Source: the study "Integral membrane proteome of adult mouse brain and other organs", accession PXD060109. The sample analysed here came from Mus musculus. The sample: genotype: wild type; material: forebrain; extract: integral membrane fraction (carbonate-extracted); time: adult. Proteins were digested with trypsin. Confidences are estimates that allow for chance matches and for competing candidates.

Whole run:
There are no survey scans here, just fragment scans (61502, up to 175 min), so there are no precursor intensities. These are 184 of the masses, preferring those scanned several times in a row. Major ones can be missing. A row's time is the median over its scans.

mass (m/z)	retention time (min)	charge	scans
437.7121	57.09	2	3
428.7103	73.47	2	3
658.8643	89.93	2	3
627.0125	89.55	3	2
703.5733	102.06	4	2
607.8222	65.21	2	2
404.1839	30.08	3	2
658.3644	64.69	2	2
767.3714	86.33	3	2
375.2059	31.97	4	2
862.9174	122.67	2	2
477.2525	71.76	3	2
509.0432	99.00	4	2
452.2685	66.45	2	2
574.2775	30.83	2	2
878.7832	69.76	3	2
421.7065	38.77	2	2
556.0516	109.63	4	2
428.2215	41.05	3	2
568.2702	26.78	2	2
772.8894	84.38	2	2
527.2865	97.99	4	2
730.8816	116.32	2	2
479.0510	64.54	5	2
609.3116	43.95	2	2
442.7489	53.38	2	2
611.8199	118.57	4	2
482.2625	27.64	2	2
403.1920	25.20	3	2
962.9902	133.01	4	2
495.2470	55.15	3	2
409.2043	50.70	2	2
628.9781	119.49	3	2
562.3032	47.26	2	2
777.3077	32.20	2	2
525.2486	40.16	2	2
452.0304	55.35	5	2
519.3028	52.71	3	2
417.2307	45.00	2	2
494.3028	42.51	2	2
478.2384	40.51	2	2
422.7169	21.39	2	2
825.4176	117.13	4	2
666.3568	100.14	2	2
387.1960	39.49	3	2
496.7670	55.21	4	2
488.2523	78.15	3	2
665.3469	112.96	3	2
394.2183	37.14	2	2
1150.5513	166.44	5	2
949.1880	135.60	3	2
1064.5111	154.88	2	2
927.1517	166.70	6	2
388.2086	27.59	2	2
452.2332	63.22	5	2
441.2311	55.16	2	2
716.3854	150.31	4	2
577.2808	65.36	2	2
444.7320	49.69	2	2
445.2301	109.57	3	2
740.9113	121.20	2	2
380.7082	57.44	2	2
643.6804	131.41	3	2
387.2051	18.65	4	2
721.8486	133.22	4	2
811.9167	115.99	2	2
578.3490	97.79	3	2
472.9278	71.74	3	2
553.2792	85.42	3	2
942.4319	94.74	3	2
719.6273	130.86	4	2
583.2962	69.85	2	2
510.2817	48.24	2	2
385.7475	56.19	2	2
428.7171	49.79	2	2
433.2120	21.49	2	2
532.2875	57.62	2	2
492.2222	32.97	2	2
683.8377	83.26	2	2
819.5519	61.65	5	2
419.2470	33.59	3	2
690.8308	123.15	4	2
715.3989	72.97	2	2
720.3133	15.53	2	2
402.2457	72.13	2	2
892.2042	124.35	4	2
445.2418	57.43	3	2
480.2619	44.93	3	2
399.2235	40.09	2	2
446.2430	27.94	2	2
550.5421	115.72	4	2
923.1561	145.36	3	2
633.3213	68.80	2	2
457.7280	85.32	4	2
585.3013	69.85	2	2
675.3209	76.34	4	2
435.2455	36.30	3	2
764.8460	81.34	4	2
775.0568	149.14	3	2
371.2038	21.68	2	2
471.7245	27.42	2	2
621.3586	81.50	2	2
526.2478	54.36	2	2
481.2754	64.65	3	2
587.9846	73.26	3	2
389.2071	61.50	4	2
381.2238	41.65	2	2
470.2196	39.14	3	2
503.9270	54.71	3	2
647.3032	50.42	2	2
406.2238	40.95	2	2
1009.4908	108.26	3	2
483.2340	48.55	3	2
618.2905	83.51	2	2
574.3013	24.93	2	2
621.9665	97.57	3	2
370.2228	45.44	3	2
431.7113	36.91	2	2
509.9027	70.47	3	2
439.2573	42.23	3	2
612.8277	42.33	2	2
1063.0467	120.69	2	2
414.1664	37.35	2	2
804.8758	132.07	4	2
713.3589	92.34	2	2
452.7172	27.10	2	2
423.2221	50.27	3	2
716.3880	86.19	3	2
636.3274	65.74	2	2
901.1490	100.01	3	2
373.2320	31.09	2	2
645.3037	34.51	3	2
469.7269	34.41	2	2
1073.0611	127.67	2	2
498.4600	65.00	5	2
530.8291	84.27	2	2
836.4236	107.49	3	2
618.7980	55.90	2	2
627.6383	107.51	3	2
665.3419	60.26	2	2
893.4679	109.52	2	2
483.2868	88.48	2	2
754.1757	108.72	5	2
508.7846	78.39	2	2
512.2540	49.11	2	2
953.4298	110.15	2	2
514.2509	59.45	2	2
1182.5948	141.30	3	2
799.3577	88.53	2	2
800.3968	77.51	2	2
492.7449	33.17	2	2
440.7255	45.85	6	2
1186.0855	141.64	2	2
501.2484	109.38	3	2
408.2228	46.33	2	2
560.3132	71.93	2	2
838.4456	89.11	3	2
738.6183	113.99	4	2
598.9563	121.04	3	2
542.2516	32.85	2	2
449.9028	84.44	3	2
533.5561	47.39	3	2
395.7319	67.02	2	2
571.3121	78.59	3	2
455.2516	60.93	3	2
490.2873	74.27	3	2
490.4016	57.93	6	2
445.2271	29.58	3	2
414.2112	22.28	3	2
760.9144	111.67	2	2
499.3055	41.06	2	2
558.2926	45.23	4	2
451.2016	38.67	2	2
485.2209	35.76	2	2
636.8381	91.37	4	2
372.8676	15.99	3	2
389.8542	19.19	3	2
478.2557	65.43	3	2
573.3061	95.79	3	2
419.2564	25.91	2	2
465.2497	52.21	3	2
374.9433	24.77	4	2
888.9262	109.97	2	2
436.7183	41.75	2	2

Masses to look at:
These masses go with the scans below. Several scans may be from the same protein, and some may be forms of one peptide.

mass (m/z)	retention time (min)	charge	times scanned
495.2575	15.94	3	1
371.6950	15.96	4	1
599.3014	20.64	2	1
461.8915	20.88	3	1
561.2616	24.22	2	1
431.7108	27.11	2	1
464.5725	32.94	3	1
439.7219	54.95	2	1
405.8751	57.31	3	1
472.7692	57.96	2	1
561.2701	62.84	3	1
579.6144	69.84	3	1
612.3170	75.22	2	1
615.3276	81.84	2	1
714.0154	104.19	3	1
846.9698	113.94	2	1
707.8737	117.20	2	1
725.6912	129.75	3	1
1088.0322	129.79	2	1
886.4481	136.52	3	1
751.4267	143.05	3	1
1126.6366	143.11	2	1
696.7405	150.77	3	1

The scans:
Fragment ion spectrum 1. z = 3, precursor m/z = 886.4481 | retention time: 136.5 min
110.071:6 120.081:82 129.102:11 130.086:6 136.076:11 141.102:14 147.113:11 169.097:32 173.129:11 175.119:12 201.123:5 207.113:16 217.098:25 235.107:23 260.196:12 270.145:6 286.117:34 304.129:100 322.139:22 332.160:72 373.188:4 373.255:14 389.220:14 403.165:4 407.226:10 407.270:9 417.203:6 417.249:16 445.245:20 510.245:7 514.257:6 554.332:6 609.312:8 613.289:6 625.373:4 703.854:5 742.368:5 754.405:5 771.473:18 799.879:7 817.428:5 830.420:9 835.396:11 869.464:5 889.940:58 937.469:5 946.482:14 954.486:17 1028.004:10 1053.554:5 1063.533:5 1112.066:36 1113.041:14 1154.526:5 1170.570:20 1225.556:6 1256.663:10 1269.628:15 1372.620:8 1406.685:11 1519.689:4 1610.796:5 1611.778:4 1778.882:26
Match: FSSLPAYLPAGFHVTDAEEAFFLK
Estimated probability: 0.99
Protein: Transmembrane protein 132B (Tmem132b, F7BAB2)
Peak annotations:
mz,ion
147.113,y1
260.196,y2
407.270,y3
554.332,y4
625.373,y5
754.405,y6
954.486,y8
1170.570,y10
1269.628,y11
1406.685,y12
703.854,y12^2+
1610.796,y14
1778.882,y16
889.940,y16^2+
946.482,y17^2+
1028.004,y18^2+
1063.533,y19^2+
1112.066,y20^2+
235.107,b2
322.139,b3
129.102,y1-H2O
130.086,y1-NH3
937.469,y8-NH3
217.098,b2-H2O
304.129,b3-H2O
514.257,b5-H2O
207.113,a2
141.102,int(PA-CO)
169.097,int(PA)
173.129,int(SL-CO)
201.123,int(SL)
332.160,int(PAY)
373.188,int(PAGF)
445.245,int(LPAY)
510.245,int(PAGFH)
609.312,int(PAGFHV)
110.071,Imm-H
120.081,Imm-F
136.076,Imm-Y

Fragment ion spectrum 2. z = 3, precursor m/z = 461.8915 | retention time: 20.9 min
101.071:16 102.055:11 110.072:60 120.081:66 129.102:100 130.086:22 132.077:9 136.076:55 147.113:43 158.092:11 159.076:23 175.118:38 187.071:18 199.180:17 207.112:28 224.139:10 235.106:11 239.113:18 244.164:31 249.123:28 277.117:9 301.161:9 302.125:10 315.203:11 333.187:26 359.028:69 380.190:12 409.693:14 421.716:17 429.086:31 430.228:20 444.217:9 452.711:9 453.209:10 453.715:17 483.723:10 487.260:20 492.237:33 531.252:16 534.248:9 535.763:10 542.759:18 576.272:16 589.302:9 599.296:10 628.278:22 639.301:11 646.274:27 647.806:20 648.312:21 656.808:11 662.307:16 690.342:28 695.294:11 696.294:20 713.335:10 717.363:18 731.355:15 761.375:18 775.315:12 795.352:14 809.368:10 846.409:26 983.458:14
Match: AS[Formyl]LTHEQQQSAR
Estimated probability: 0.60
Also possible: [Formyl]-ASLTHEQQQSAR (prob. 0.30)
Protein: MICOS complex subunit Mic25 (Chchd6, Q91VN4)
Peak annotations for the first candidate:
mz,ion
175.118,y1
333.187,y3
589.302,y5
717.363,y6
846.409,y7
983.458,y8
492.237,y8^2+
542.759,y9^2+
599.296,y10^2+
656.808,y11^2+
187.071,b2
795.352,b7
158.092,y1-NH3
444.217,y4-NH3
483.723,y8-NH3^2+
534.248,y9-NH3^2+
647.806,y11-H2O^2+
648.312,y11-NH3^2+
453.209,b8-H2O^2+
159.076,a2
101.071,Imm-Q
102.055,Imm-E
110.072,Imm-H

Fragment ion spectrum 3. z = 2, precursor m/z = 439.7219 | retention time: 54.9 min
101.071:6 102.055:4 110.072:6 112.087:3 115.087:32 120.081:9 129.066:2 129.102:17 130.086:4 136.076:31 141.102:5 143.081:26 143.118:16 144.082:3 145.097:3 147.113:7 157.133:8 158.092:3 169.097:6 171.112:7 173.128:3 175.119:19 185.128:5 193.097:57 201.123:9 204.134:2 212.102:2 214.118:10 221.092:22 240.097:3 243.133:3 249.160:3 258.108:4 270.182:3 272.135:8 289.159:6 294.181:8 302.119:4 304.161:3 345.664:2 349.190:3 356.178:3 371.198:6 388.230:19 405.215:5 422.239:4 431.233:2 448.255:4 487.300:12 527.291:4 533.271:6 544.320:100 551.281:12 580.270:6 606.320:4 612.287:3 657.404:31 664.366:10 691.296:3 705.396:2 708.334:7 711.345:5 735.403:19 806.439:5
Match: GLQFEER
Estimated probability: 0.90
Protein: Transmembrane protein 132B (Tmem132b, F7BAB2)
Peak annotations:
mz,ion
175.119,y1
304.161,y2
580.270,y4
708.334,y5
171.112,b2
158.092,y1-NH3
691.296,y5-NH3
345.664,y5-H2O^2+
143.118,a2
101.071,Imm-Q
102.055,Imm-E
112.087,Imm-R-NH3
120.081,Imm-F
Likely co-fragmented peptide: AAALEQFK, 2+, precursor 439.24. Ions: b2 143.081, y1 147.113, b3 214.118, y2 294.181, y3 422.239, y4 551.281, y5 664.366, y6 735.403, y7 806.439

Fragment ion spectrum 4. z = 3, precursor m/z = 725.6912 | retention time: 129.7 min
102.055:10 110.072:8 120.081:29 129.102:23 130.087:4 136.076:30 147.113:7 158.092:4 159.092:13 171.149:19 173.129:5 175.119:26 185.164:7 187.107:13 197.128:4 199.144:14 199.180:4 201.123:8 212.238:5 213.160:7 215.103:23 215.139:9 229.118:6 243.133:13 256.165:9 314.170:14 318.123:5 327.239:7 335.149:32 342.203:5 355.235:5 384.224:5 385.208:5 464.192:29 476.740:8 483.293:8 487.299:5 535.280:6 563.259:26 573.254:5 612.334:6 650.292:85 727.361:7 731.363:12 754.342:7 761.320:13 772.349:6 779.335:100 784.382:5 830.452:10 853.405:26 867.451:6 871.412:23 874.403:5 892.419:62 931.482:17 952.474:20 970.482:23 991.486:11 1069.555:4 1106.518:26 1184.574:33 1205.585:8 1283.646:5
Match: VVGVQEDGSVVDVLESVEC[Carbamidomethyl]R
Estimated probability: 0.99
Protein: Transmembrane protein 132B (Tmem132b, F7BAB2)
Peak annotations:
mz,ion
175.119,y1
335.149,y2
464.192,y3
563.259,y4
650.292,y5
779.335,y6
892.419,y7
991.486,y8
1106.518,y9
1205.585,y10
199.144,b2
256.165,b3
355.235,b4
483.293,b5
612.334,b6
727.361,b7
784.382,b8
871.412,b9
970.482,b10
1069.555,b11
1184.574,b12
1283.646,b13
158.092,y1-NH3
318.123,y2-NH3
761.320,y6-H2O
874.403,y7-H2O
853.405,b9-H2O
952.474,b10-H2O
171.149,a2
327.239,a4
185.164,int(VL-CO)
187.107,int(SV)
201.123,int(VE-CO)
213.160,int(VL)
215.103,int(VD)
215.139,int(LE-CO)
229.118,int(VE)
243.133,int(LE)
314.170,int(VVD)
342.203,int(VLE)
384.224,int(VGVQ)
102.055,Imm-E

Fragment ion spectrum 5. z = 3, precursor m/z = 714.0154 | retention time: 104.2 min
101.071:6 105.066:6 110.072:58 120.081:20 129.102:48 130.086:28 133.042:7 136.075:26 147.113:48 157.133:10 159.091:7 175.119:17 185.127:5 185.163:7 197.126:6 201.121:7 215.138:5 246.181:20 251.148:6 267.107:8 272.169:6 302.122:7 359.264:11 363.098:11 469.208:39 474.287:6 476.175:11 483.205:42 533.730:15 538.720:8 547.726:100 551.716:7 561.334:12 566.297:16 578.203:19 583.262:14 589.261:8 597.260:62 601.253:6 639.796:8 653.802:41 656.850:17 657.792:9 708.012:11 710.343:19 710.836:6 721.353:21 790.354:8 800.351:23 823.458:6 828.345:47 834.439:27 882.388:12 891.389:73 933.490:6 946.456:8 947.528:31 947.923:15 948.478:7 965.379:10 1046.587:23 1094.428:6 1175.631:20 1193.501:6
Match: C[Pyro-carbamidomethyl]YRDHLHEVLLC[Carbamidomethyl]SDLVK
Estimated probability: 0.70
Protein: MICOS complex subunit Mic25 (Chchd6, Q91VN4), if the peptide is right
Peak annotations:
mz,ion
147.113,y1
246.181,y2
359.264,y3
474.287,y4
721.353,y6
834.439,y7
947.528,y8
1046.587,y9
1175.631,y10
656.850,y11^2+
578.203,b4
828.345,b6
483.205,b7^2+
547.726,b8^2+
1193.501,b9
597.260,b9^2+
653.802,b10^2+
710.343,b11^2+
790.354,b12^2+
891.389,b14^2+
947.923,b15^2+
129.102,y1-H2O
130.086,y1-NH3
538.720,b8-H2O^2+
882.388,b14-H2O^2+
800.351,a6
708.012,precursor-H2O^3+
251.148,int(HL)
267.107,int(HE)
363.098,int(C[Carbamidomethyl]SD)
110.072,Imm-H
133.042,Imm-C(cam)
136.075,Imm-Y

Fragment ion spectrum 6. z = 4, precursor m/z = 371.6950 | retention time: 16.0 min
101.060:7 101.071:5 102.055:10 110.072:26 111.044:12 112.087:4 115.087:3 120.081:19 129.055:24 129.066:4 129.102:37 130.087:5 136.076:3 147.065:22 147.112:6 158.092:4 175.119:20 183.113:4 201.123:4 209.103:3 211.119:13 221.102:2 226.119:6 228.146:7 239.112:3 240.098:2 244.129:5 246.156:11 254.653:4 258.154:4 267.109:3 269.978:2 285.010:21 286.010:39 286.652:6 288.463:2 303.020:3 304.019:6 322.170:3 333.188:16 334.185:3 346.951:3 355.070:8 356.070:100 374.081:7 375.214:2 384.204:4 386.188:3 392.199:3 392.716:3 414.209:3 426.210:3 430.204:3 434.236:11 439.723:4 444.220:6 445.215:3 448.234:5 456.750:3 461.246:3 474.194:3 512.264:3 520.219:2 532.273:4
Match: KASLTHEQQQSAR
Estimated probability: 0.99
Protein: MICOS complex subunit Mic25 (Chchd6, Q91VN4)
Peak annotations:
mz,ion
175.119,y1
246.156,y2
333.188,y3
461.246,y4
384.204,b7^2+
448.234,b8^2+
512.264,b9^2+
158.092,y1-NH3
228.146,y2-H2O
444.220,y4-NH3
183.113,b2-NH3
439.723,b8-NH3^2+
101.071,Imm-Q
102.055,Imm-E
110.072,Imm-H
112.087,Imm-R-NH3

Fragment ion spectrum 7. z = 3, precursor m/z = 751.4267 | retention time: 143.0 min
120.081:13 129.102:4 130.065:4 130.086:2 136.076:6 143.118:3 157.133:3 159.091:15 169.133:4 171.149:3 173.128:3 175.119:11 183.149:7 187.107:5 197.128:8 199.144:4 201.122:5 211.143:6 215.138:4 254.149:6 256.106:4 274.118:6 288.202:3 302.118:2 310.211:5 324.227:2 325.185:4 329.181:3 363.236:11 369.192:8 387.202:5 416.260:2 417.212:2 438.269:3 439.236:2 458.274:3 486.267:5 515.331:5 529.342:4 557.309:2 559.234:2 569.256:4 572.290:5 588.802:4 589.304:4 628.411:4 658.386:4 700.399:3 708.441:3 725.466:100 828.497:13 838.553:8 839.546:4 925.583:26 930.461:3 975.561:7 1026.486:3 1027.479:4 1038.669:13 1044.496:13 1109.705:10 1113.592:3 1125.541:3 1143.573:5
Match: WSLVTLDDNVALSIPLNLIR
Estimated probability: 0.99
Protein: Transmembrane protein 132B (Tmem132b, F7BAB2)
Peak annotations:
mz,ion
175.119,y1
288.202,y2
515.331,y4
628.411,y5
725.466,y6
363.236,y6^2+
838.553,y7
925.583,y8
1038.669,y9
1109.705,y10
274.118,b2
387.202,b3
486.267,b4
700.399,b6
930.461,b8
1044.496,b9
1143.573,b10
708.441,y6-NH3
256.106,b2-H2O
369.192,b3-H2O
1026.486,b9-H2O
1027.479,b9-NH3
1125.541,b10-H2O
458.274,a4
173.128,int(SL-CO)
183.149,int(IP-CO)
197.128,int(TL-H2O)
201.122,int(SL)
211.143,int(IP)
215.138,int(TL)
324.227,int(IPL)
325.185,int(PLN)
438.269,int(IPLN)
159.091,Imm-W
Likely co-fragmented peptide: DVPVIPLDQDWFGLELQLR, 3+, precursor 751.74. Ions: y3 416.260, y4 529.342, y5 658.386, y7 828.497, y8 975.561

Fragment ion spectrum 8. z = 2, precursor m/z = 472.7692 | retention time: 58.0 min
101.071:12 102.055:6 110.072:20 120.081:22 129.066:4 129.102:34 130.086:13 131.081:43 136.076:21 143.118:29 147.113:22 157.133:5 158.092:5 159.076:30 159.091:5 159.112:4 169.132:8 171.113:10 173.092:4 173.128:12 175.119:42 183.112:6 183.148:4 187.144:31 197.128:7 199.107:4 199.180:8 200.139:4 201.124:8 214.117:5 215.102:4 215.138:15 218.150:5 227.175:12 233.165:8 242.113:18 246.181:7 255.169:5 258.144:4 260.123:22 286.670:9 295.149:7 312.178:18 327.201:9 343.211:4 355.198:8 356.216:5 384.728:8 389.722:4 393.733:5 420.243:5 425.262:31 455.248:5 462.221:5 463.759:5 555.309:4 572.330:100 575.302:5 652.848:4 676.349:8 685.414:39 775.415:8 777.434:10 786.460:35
Match: SATLFIHR
Estimated probability: 0.99
Protein: Transmembrane protein 132B (Tmem132b, F7BAB2)
Peak annotations:
mz,ion
175.119,y1
312.178,y2
425.262,y3
572.330,y4
286.670,y4^2+
685.414,y5
343.211,y5^2+
786.460,y6
393.733,y6^2+
159.076,b2
260.123,b3
158.092,y1-NH3
295.149,y2-NH3
555.309,y4-NH3
384.728,y6-H2O^2+
242.113,b3-H2O
355.198,b4-H2O
131.081,a2
463.759,precursor-H2O^2+
173.092,int(AT)
187.144,int(TL-CO)
197.128,int(TL-H2O)
215.138,int(TL)
110.072,Imm-H
120.081,Imm-F

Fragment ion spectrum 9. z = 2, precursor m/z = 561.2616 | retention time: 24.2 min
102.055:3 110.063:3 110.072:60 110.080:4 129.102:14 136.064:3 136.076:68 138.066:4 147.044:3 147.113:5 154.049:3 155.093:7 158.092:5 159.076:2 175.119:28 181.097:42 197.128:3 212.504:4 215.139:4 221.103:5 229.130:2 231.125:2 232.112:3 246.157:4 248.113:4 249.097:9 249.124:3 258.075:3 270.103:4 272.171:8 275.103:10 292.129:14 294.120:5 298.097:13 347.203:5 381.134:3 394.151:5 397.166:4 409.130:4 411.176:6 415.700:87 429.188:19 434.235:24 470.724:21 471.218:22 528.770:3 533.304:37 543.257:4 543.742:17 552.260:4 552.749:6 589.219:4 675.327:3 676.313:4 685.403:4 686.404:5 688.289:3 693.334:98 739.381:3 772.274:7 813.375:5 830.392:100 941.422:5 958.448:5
Match: YQHC[Carbamidomethyl]VSTAR
Estimated probability: 0.99
Protein: MICOS complex subunit Mic25 (Chchd6, Q91VN4)
Peak annotations:
mz,ion
175.119,y1
246.157,y2
347.203,y3
434.235,y4
533.304,y5
693.334,y6
830.392,y7
415.700,y7^2+
958.448,y8
292.129,b2
429.188,b3
589.219,b4
688.289,b5
158.092,y1-NH3
229.130,y2-NH3
675.327,y6-H2O
676.313,y6-NH3
941.422,y8-NH3
470.724,y8-H2O^2+
471.218,y8-NH3^2+
275.103,b2-NH3
411.176,b3-H2O
552.260,precursor-H2O^2+
552.749,precursor-NH3^2+
270.103,int(HC[Carbamidomethyl]-CO)
298.097,int(HC[Carbamidomethyl])
397.166,int(HC[Carbamidomethyl]V)
110.072,Imm-H
136.076,Imm-Y

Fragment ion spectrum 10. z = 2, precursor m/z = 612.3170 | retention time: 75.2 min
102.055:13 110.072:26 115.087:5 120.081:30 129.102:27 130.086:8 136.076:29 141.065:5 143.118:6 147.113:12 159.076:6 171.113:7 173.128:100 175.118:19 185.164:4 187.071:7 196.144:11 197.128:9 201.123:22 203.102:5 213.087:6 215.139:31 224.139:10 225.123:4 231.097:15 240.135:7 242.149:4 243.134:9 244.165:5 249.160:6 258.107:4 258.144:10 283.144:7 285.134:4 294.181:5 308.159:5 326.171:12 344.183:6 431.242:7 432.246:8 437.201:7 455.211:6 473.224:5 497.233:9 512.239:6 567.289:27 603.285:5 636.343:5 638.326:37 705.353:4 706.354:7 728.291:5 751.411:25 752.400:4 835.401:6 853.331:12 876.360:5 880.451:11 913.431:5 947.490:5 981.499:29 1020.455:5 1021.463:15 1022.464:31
Match: EITELAGYTAR
Estimated probability: 0.99
Protein: ATP-binding cassette sub-family D member 2 (Abcd2, Q61285)
Peak annotations:
mz,ion
175.118,y1
567.289,y5
638.326,y6
751.411,y7
880.451,y8
981.499,y9
243.134,b2
344.183,b3
473.224,b4
225.123,b2-H2O
326.171,b3-H2O
455.211,b4-H2O
102.055,a1
215.139,a2
242.149,int(LAG)
136.076,Imm-Y

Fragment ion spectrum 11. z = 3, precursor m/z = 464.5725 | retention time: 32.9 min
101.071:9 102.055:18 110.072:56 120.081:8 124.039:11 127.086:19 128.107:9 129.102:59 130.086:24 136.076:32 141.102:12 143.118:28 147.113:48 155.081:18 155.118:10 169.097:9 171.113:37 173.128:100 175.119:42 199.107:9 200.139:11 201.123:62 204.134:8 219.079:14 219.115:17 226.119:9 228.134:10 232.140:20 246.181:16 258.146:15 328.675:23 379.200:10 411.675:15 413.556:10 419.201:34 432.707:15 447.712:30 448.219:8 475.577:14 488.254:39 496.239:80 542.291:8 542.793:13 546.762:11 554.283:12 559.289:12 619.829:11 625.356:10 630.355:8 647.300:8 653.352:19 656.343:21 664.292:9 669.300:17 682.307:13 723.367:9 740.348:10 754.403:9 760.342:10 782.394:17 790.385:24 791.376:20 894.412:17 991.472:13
Match: TVVTPGPAGQHDGR
Estimated probability: 0.99
Protein: Gap junction gamma-2 protein (Gjc2, Q8BQU6)
Peak annotations:
mz,ion
175.119,y1
232.140,y2
669.300,y6
740.348,y7
419.201,y8^2+
894.412,y9
447.712,y9^2+
991.472,y10
496.239,y10^2+
546.762,y11^2+
201.123,b2
173.128,a2
226.119,int(GPA)
101.071,Imm-Q
110.072,Imm-H

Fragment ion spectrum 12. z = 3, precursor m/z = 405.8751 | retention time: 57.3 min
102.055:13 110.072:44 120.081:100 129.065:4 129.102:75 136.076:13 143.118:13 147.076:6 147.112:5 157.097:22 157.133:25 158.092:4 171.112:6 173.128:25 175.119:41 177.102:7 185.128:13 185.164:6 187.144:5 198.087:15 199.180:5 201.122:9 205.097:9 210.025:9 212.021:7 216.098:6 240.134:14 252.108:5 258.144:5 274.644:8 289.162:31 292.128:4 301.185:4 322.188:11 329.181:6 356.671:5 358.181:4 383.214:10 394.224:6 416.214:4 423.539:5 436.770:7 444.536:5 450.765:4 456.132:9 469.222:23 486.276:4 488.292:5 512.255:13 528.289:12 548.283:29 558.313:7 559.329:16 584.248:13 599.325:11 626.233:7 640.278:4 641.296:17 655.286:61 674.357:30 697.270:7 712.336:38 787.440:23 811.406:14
Match: FGSLVAEEAHR
Estimated probability: 0.99
Protein: ATP-binding cassette sub-family D member 2 (Abcd2, Q61285)
Peak annotations:
mz,ion
175.119,y1
383.214,y3
512.255,y4
641.296,y5
712.336,y6
356.671,y6^2+
811.406,y7
205.097,b2
292.128,b3
158.092,y1-NH3
486.276,b5-H2O
177.102,a2
240.134,int(GSL-H2O)
258.144,int(GSL)
102.055,Imm-E
110.072,Imm-H
120.081,Imm-F

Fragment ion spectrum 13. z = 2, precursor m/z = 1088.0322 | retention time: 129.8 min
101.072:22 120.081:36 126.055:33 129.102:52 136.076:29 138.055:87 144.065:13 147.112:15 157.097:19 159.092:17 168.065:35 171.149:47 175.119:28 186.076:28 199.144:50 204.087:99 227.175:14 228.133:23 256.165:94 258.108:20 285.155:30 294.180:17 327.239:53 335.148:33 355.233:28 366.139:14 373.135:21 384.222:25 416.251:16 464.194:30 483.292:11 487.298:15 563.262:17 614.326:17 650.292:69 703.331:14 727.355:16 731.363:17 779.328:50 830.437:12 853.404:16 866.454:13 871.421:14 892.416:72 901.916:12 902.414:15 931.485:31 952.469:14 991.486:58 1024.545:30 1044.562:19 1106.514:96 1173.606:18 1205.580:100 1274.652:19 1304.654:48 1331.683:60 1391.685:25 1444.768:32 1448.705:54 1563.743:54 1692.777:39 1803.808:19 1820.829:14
Same neutral mass as scan 4, at another charge and at about the same time. The peaks in common include that scan's y3, y4, y5, y6, y7, y8, y9 and y10.
Match: VVGVQEDGSVVDVLESVEC[Carbamidomethyl]R
Estimated probability: 0.99
Protein: Transmembrane protein 132B (Tmem132b, F7BAB2)
Peak annotations:
mz,ion
175.119,y1
335.148,y2
464.194,y3
563.262,y4
650.292,y5
779.328,y6
892.416,y7
991.486,y8
1106.514,y9
1205.580,y10
1304.654,y11
1391.685,y12
1448.705,y13
1563.743,y14
1692.777,y15
1820.829,y16
199.144,b2
256.165,b3
355.233,b4
483.292,b5
727.355,b7
871.421,b9
1803.808,y16-NH3
901.916,y16-H2O^2+
902.414,y16-NH3^2+
853.404,b9-H2O
952.469,b10-H2O
171.149,a2
327.239,a4
129.102,int(VG-CO)
157.097,int(VG)
228.133,int(VQ)
258.108,int(QE)
285.155,int(GVQ)
373.135,int(QED)
384.222,int(VGVQ)
101.072,Imm-Q

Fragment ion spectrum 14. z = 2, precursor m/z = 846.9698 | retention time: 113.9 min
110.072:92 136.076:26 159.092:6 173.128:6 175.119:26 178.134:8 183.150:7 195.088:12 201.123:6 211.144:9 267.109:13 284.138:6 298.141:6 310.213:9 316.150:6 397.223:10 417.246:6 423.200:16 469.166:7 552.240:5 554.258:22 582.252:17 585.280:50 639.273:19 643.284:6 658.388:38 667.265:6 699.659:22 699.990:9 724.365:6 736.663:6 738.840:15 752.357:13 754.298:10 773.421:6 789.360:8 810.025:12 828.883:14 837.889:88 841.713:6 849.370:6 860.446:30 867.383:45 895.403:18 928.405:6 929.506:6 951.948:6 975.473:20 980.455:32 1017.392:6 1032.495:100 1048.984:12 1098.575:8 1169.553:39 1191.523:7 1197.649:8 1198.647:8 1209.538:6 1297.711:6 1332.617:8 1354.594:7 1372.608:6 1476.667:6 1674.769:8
Match: WPIVVAEGEGQGPLIK
Estimated probability: 0.90
Protein: Transmembrane protein 132B (Tmem132b, F7BAB2)
Peak annotations:
mz,ion
1098.575,y11
1197.649,y12
284.138,b2
397.223,b3
159.092,Imm-W
1198.647,y12 isotope

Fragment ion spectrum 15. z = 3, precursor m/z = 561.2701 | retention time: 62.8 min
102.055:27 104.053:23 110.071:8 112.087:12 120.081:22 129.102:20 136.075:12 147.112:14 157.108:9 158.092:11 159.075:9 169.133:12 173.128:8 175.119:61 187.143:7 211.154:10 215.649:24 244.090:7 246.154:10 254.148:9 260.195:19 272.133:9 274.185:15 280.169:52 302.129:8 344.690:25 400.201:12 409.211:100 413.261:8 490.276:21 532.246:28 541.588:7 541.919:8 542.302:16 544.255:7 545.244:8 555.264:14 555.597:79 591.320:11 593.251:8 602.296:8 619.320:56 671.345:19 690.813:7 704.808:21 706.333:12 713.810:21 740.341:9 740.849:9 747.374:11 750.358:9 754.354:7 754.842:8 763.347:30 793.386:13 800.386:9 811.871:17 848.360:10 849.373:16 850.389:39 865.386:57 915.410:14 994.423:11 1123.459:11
Match: RVSFEMDEEERVR
Estimated probability: 0.99
Protein: MICOS complex subunit Mic25 (Chchd6, Q91VN4)
Peak annotations:
mz,ion
175.119,y1
274.185,y2
215.649,y3^2+
280.169,y4^2+
344.690,y5^2+
409.211,y6^2+
532.246,y8^2+
713.810,y11^2+
763.347,y12^2+
490.276,b4
619.320,b5
750.358,b6
865.386,b7
994.423,b8
1123.459,b9
704.808,b11^2+
754.354,b12^2+
157.108,y1-H2O
158.092,y1-NH3
413.261,y3-NH3
542.302,y4-NH3
671.345,y5-NH3
800.386,y6-NH3
400.201,y6-H2O^2+
915.410,y7-NH3
754.842,y12-NH3^2+
120.081,b2-NH3^2+
602.296,b5-NH3
848.360,b7-NH3
591.320,a5
555.264,precursor-H2O^3+
555.597,precursor-NH3^3+
102.055,Imm-E
104.053,Imm-M
112.087,Imm-R-NH3

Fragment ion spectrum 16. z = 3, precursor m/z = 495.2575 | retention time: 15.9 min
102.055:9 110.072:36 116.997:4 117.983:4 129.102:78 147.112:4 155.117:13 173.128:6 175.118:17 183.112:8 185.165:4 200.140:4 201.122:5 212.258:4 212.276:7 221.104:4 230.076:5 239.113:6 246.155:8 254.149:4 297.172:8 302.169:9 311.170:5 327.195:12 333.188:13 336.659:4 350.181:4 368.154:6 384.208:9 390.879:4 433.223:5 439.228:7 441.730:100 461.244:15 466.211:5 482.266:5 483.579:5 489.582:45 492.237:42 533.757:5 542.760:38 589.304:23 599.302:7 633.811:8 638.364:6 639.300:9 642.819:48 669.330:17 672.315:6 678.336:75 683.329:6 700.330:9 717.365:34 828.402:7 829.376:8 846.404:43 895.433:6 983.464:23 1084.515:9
Same neutral mass as scan 6, in a different charge state and at about the same time. Shared peaks include that scan's b7^2+, y1, y2, y3 and y4.
Match: KASLTHEQQQSAR
Estimated probability: 0.99
Protein: MICOS complex subunit Mic25 (Chchd6, Q91VN4)
Peak annotations:
mz,ion
175.118,y1
246.155,y2
333.188,y3
461.244,y4
589.304,y5
717.365,y6
846.404,y7
983.464,y8
492.237,y8^2+
1084.515,y9
542.760,y9^2+
599.302,y10^2+
642.819,y11^2+
678.336,y12^2+
200.140,b2
638.364,b6
384.208,b7^2+
700.330,y6-NH3
350.181,y6-H2O^2+
828.402,y7-H2O
829.376,y7-NH3
533.757,y9-H2O^2+
633.811,y11-H2O^2+
669.330,y12-H2O^2+
183.112,b2-NH3
311.170,b6-NH3^2+
439.228,b8-H2O^2+
489.582,precursor-NH3^3+
173.128,int(SL-CO)
201.122,int(SL)
221.104,int(TH-H2O)
239.113,int(TH)
302.169,int(SLT)
368.154,int(THE)
102.055,Imm-E
110.072,Imm-H

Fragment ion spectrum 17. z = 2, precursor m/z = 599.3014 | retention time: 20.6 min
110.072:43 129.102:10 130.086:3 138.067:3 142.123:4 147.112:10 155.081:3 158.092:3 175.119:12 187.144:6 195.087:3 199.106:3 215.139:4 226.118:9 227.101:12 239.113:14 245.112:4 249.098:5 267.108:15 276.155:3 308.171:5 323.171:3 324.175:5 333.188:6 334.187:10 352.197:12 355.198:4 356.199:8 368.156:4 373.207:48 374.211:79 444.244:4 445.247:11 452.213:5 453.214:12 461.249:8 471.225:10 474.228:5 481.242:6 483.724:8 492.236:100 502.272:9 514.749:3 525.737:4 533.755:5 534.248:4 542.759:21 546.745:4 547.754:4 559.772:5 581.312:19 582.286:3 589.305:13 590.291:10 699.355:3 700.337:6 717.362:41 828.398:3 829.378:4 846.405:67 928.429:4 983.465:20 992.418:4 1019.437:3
Compared with scan 16, the neutral mass is about 286.16 Da lighter. Shared peaks include that scan's y3, y4, y5, y6, y7, y8, y8^2+ and y9^2+. Shifted by that mass: that scan's b6 to 352.197 (b3 here).
Match: LTHEQQQSAR
Estimated probability: 0.99
Protein: MICOS complex subunit Mic25 (Chchd6, Q91VN4)
Peak annotations:
mz,ion
175.119,y1
333.188,y3
461.249,y4
589.305,y5
717.362,y6
846.405,y7
983.465,y8
492.236,y8^2+
542.759,y9^2+
215.139,b2
352.197,b3
481.242,b4
158.092,y1-NH3
699.355,y6-H2O
700.337,y6-NH3
828.398,y7-H2O
829.378,y7-NH3
483.724,y8-NH3^2+
533.755,y9-H2O^2+
534.248,y9-NH3^2+
334.187,b3-H2O
187.144,a2
590.291,precursor-H2O^2+
239.113,int(TH)
249.098,int(HE-H2O)
267.108,int(HE)
368.156,int(THE)
110.072,Imm-H

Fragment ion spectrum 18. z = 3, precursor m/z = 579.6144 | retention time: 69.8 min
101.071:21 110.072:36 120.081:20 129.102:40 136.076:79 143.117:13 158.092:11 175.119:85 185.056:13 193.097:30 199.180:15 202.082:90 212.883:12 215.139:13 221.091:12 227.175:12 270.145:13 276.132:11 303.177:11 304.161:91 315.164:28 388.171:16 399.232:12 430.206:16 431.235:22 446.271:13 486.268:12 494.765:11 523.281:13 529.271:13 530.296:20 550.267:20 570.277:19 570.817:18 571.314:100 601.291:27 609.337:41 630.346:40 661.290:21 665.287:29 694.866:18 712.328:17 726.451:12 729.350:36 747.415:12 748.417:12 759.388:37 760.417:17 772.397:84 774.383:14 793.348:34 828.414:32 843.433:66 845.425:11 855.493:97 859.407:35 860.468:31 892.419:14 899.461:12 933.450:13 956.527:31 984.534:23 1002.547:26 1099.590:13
Match: FQQEQLAVQDEM[Oxidation]VR
Estimated probability: 0.99
Protein: MICOS complex subunit Mic25 (Chchd6, Q91VN4)
Peak annotations:
mz,ion
175.119,y1
550.267,y4
665.287,y5
793.348,y6
892.419,y7
276.132,b2
661.290,b5
774.383,b6
845.425,b7
158.092,y1-NH3
486.268,y4-CH4SO
601.291,y5-CH4SO
729.350,y6-CH4SO
388.171,y6-H2O^2+
899.461,y8-CH4SO
101.071,Imm-Q
120.081,Imm-F

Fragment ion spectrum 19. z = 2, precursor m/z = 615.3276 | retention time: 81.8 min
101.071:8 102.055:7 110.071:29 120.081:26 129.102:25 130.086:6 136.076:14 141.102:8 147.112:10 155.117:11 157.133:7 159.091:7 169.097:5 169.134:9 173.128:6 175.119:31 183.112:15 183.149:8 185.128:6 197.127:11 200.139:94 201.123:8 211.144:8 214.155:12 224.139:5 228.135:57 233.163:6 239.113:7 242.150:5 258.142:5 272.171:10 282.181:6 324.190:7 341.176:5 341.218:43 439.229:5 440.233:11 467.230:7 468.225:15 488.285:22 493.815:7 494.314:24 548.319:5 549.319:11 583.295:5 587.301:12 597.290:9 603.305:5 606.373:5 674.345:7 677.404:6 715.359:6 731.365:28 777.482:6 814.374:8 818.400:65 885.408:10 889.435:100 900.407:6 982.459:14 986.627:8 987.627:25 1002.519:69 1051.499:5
Match: NLLASGADAIER
Estimated probability: 0.99
Protein: ATP-binding cassette sub-family D member 2 (Abcd2, Q61285)
Peak annotations:
mz,ion
175.119,y1
488.285,y4
603.305,y5
674.345,y6
731.365,y7
818.400,y8
889.435,y9
1002.519,y10
228.135,b2
341.218,b3
324.190,b3-NH3
200.139,a2
157.133,int(LA-CO)
185.128,int(LA)
102.055,Imm-E

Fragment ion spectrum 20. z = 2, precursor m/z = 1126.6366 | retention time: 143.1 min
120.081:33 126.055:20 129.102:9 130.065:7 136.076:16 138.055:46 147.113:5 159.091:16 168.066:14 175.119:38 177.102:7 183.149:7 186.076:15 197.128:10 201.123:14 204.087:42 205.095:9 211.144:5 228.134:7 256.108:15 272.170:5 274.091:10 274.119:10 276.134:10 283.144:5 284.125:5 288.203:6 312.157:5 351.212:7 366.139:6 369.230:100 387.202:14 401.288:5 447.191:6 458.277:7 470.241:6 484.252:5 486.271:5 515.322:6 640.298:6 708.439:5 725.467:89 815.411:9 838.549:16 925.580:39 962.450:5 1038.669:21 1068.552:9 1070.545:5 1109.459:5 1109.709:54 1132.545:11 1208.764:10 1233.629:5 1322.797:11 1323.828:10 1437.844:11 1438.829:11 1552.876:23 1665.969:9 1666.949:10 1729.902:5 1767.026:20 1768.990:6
The same neutral mass as scan 7, in a different charge state and at about the same time. Shared peaks include that scan's y1, y2, y4, y6, y7, y8, y9 and y10.
Match: WSLVTLDDNVALSIPLNLIR
Estimated probability: 0.99
Protein: Transmembrane protein 132B (Tmem132b, F7BAB2)
Peak annotations:
mz,ion
175.119,y1
288.203,y2
401.288,y3
515.322,y4
725.467,y6
838.549,y7
925.580,y8
1038.669,y9
1109.709,y10
1208.764,y11
1322.797,y12
1437.844,y13
1552.876,y14
1665.969,y15
1767.026,y16
274.119,b2
387.202,b3
486.271,b4
708.439,y6-NH3
256.108,b2-H2O
458.277,a4
183.149,int(IP-CO)
201.123,int(SL)
211.144,int(IP)
228.134,int(LN)
159.091,Imm-W

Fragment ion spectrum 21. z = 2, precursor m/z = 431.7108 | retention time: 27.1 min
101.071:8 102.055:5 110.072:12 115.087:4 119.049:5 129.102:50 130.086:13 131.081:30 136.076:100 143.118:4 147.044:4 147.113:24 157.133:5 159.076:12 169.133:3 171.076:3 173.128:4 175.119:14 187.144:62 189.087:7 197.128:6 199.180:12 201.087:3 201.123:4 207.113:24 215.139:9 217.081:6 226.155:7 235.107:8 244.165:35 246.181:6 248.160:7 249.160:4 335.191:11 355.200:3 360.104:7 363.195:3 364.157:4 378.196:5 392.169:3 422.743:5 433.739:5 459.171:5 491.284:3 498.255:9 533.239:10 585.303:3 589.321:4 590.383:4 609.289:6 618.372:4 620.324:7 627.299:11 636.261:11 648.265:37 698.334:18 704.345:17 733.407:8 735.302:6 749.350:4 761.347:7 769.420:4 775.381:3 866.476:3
Match: SADEDVVK
Estimated probability: 0.90
Protein: Transmembrane protein 132B (Tmem132b, F7BAB2)
Peak annotations:
mz,ion
147.113,y1
246.181,y2
589.321,y5
704.345,y6
775.381,y7
159.076,b2
129.102,y1-H2O
130.086,y1-NH3
131.081,a2
102.055,Imm-E

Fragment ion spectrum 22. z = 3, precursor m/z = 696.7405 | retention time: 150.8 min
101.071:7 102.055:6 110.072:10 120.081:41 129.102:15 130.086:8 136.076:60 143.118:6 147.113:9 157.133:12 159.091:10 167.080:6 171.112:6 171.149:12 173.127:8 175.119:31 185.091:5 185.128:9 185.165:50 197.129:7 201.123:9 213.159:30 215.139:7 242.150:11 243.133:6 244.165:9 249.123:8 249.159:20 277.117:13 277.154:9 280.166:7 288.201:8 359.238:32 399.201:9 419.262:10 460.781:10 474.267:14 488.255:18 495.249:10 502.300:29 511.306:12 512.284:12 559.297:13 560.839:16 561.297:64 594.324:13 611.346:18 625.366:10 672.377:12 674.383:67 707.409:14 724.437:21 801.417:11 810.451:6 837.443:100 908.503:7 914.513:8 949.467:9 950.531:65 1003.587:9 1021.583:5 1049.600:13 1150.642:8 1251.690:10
Match: LVANNVIITTVLYLSDALR
Estimated probability: 0.99
Protein: Dedicator of cytokinesis protein 4 (Dock4, P59764)
Peak annotations:
mz,ion
175.119,y1
288.201,y2
359.238,y3
474.267,y4
561.297,y5
674.383,y6
837.443,y7
950.531,y8
1049.600,y9
1150.642,y10
1251.690,y11
213.159,b2
512.284,b5
611.346,b6
724.437,b7
495.249,b5-NH3
594.324,b6-NH3
707.409,b7-NH3
185.165,a2
143.118,int(VA-CO)
157.133,int(AL-CO)
171.112,int(VA)
173.127,int(TV-CO)
185.128,int(AL)
197.129,int(IT-H2O)
201.123,int(TV)
215.139,int(IT)
249.159,int(LY-CO)
277.154,int(LY)
399.201,int(VANN)
136.076,Imm-Y

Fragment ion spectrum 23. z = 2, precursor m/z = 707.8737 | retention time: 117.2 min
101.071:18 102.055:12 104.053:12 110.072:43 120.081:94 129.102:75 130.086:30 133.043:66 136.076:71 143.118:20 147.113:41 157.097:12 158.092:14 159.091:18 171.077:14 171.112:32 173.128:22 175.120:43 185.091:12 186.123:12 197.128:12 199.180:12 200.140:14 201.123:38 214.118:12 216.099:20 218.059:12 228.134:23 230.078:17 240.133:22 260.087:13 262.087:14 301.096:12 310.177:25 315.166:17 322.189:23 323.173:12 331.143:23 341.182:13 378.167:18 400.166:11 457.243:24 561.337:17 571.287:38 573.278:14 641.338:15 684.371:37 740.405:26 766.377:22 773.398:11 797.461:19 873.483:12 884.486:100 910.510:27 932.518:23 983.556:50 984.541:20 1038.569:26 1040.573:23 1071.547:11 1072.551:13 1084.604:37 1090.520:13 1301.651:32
Match: IGC[Carbamidomethyl]TVSLLNFYK
Estimated probability: 0.99
Protein: Dedicator of cytokinesis protein 4 (Dock4, P59764)
Peak annotations:
mz,ion
147.113,y1
310.177,y2
457.243,y3
571.287,y4
684.371,y5
797.461,y6
884.486,y7
983.556,y8
1084.604,y9
1301.651,y11
171.112,b2
331.143,b3
129.102,y1-H2O
130.086,y1-NH3
143.118,a2
173.128,int(TV-CO)
200.140,int(LN-CO)
201.123,int(TV)
218.059,int(GC[Carbamidomethyl])
228.134,int(LN)
262.087,int(C[Carbamidomethyl]T)
120.081,Imm-F
133.043,Imm-C(cam)
136.076,Imm-Y

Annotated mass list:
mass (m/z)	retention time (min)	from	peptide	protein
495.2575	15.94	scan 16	KASLTHEQQQSAR	Chchd6
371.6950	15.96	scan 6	KASLTHEQQQSAR	Chchd6
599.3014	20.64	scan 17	LTHEQQQSAR	Chchd6
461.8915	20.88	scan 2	AS[Formyl]LTHEQQQSAR (site uncertain)	Chchd6
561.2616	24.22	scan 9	YQHC[Carbamidomethyl]VSTAR	Chchd6
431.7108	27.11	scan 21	SADEDVVK	Tmem132b
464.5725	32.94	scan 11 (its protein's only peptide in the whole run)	TVVTPGPAGQHDGR	Gjc2 (rests on one peptide)
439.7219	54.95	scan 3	GLQFEER	Tmem132b
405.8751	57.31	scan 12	FGSLVAEEAHR	Abcd2
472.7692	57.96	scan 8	SATLFIHR	Tmem132b
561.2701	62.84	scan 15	RVSFEMDEEERVR	Chchd6
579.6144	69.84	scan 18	FQQEQLAVQDEM[Oxidation]VR	Chchd6
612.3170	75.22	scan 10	EITELAGYTAR	Abcd2
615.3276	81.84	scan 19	NLLASGADAIER	Abcd2
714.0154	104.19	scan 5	C[Pyro-carbamidomethyl]YRDHLHEVLLC[Carbamidomethyl]SDLVK (uncertain)	Chchd6, if the peptide is right
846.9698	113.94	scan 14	WPIVVAEGEGQGPLIK	Tmem132b
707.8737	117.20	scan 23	IGC[Carbamidomethyl]TVSLLNFYK	Dock4
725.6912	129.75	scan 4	VVGVQEDGSVVDVLESVEC[Carbamidomethyl]R	Tmem132b
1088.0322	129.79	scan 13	VVGVQEDGSVVDVLESVEC[Carbamidomethyl]R	Tmem132b
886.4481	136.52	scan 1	FSSLPAYLPAGFHVTDAEEAFFLK	Tmem132b
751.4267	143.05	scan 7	WSLVTLDDNVALSIPLNLIR	Tmem132b
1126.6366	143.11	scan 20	WSLVTLDDNVALSIPLNLIR	Tmem132b
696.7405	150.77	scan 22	LVANNVIITTVLYLSDALR	Dock4

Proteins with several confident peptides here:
- Scans 1, 3, 4, 7, 8, 13, 14, 20 and 21: 7 peptides of Transmembrane protein 132B (Tmem132b, F7BAB2). These scans cover residues 34-57, 73-80, 276-295, 450-477, 748-763 and 975-981 of its 1078 residues.
- Scans 2, 6, 9, 15, 16, 17 and 18: 6 peptides of MICOS complex subunit Mic25 (Chchd6, Q91VN4). These scans cover residues 11-23, 128-141, 162-174 and 263-271 of its 273 residues. Scan 5 may belong here too.
- Scans 10, 12 and 19: 3 peptides of ATP-binding cassette sub-family D member 2 (Abcd2, Q61285). These scans cover residues 278-288, 396-407 and 414-424 of its 741 residues.
- Scans 22 and 23: 2 peptides of Dedicator of cytokinesis protein 4 (Dock4, P59764). These scans cover residues 973-991 and 1188-1199 of its 1978 residues.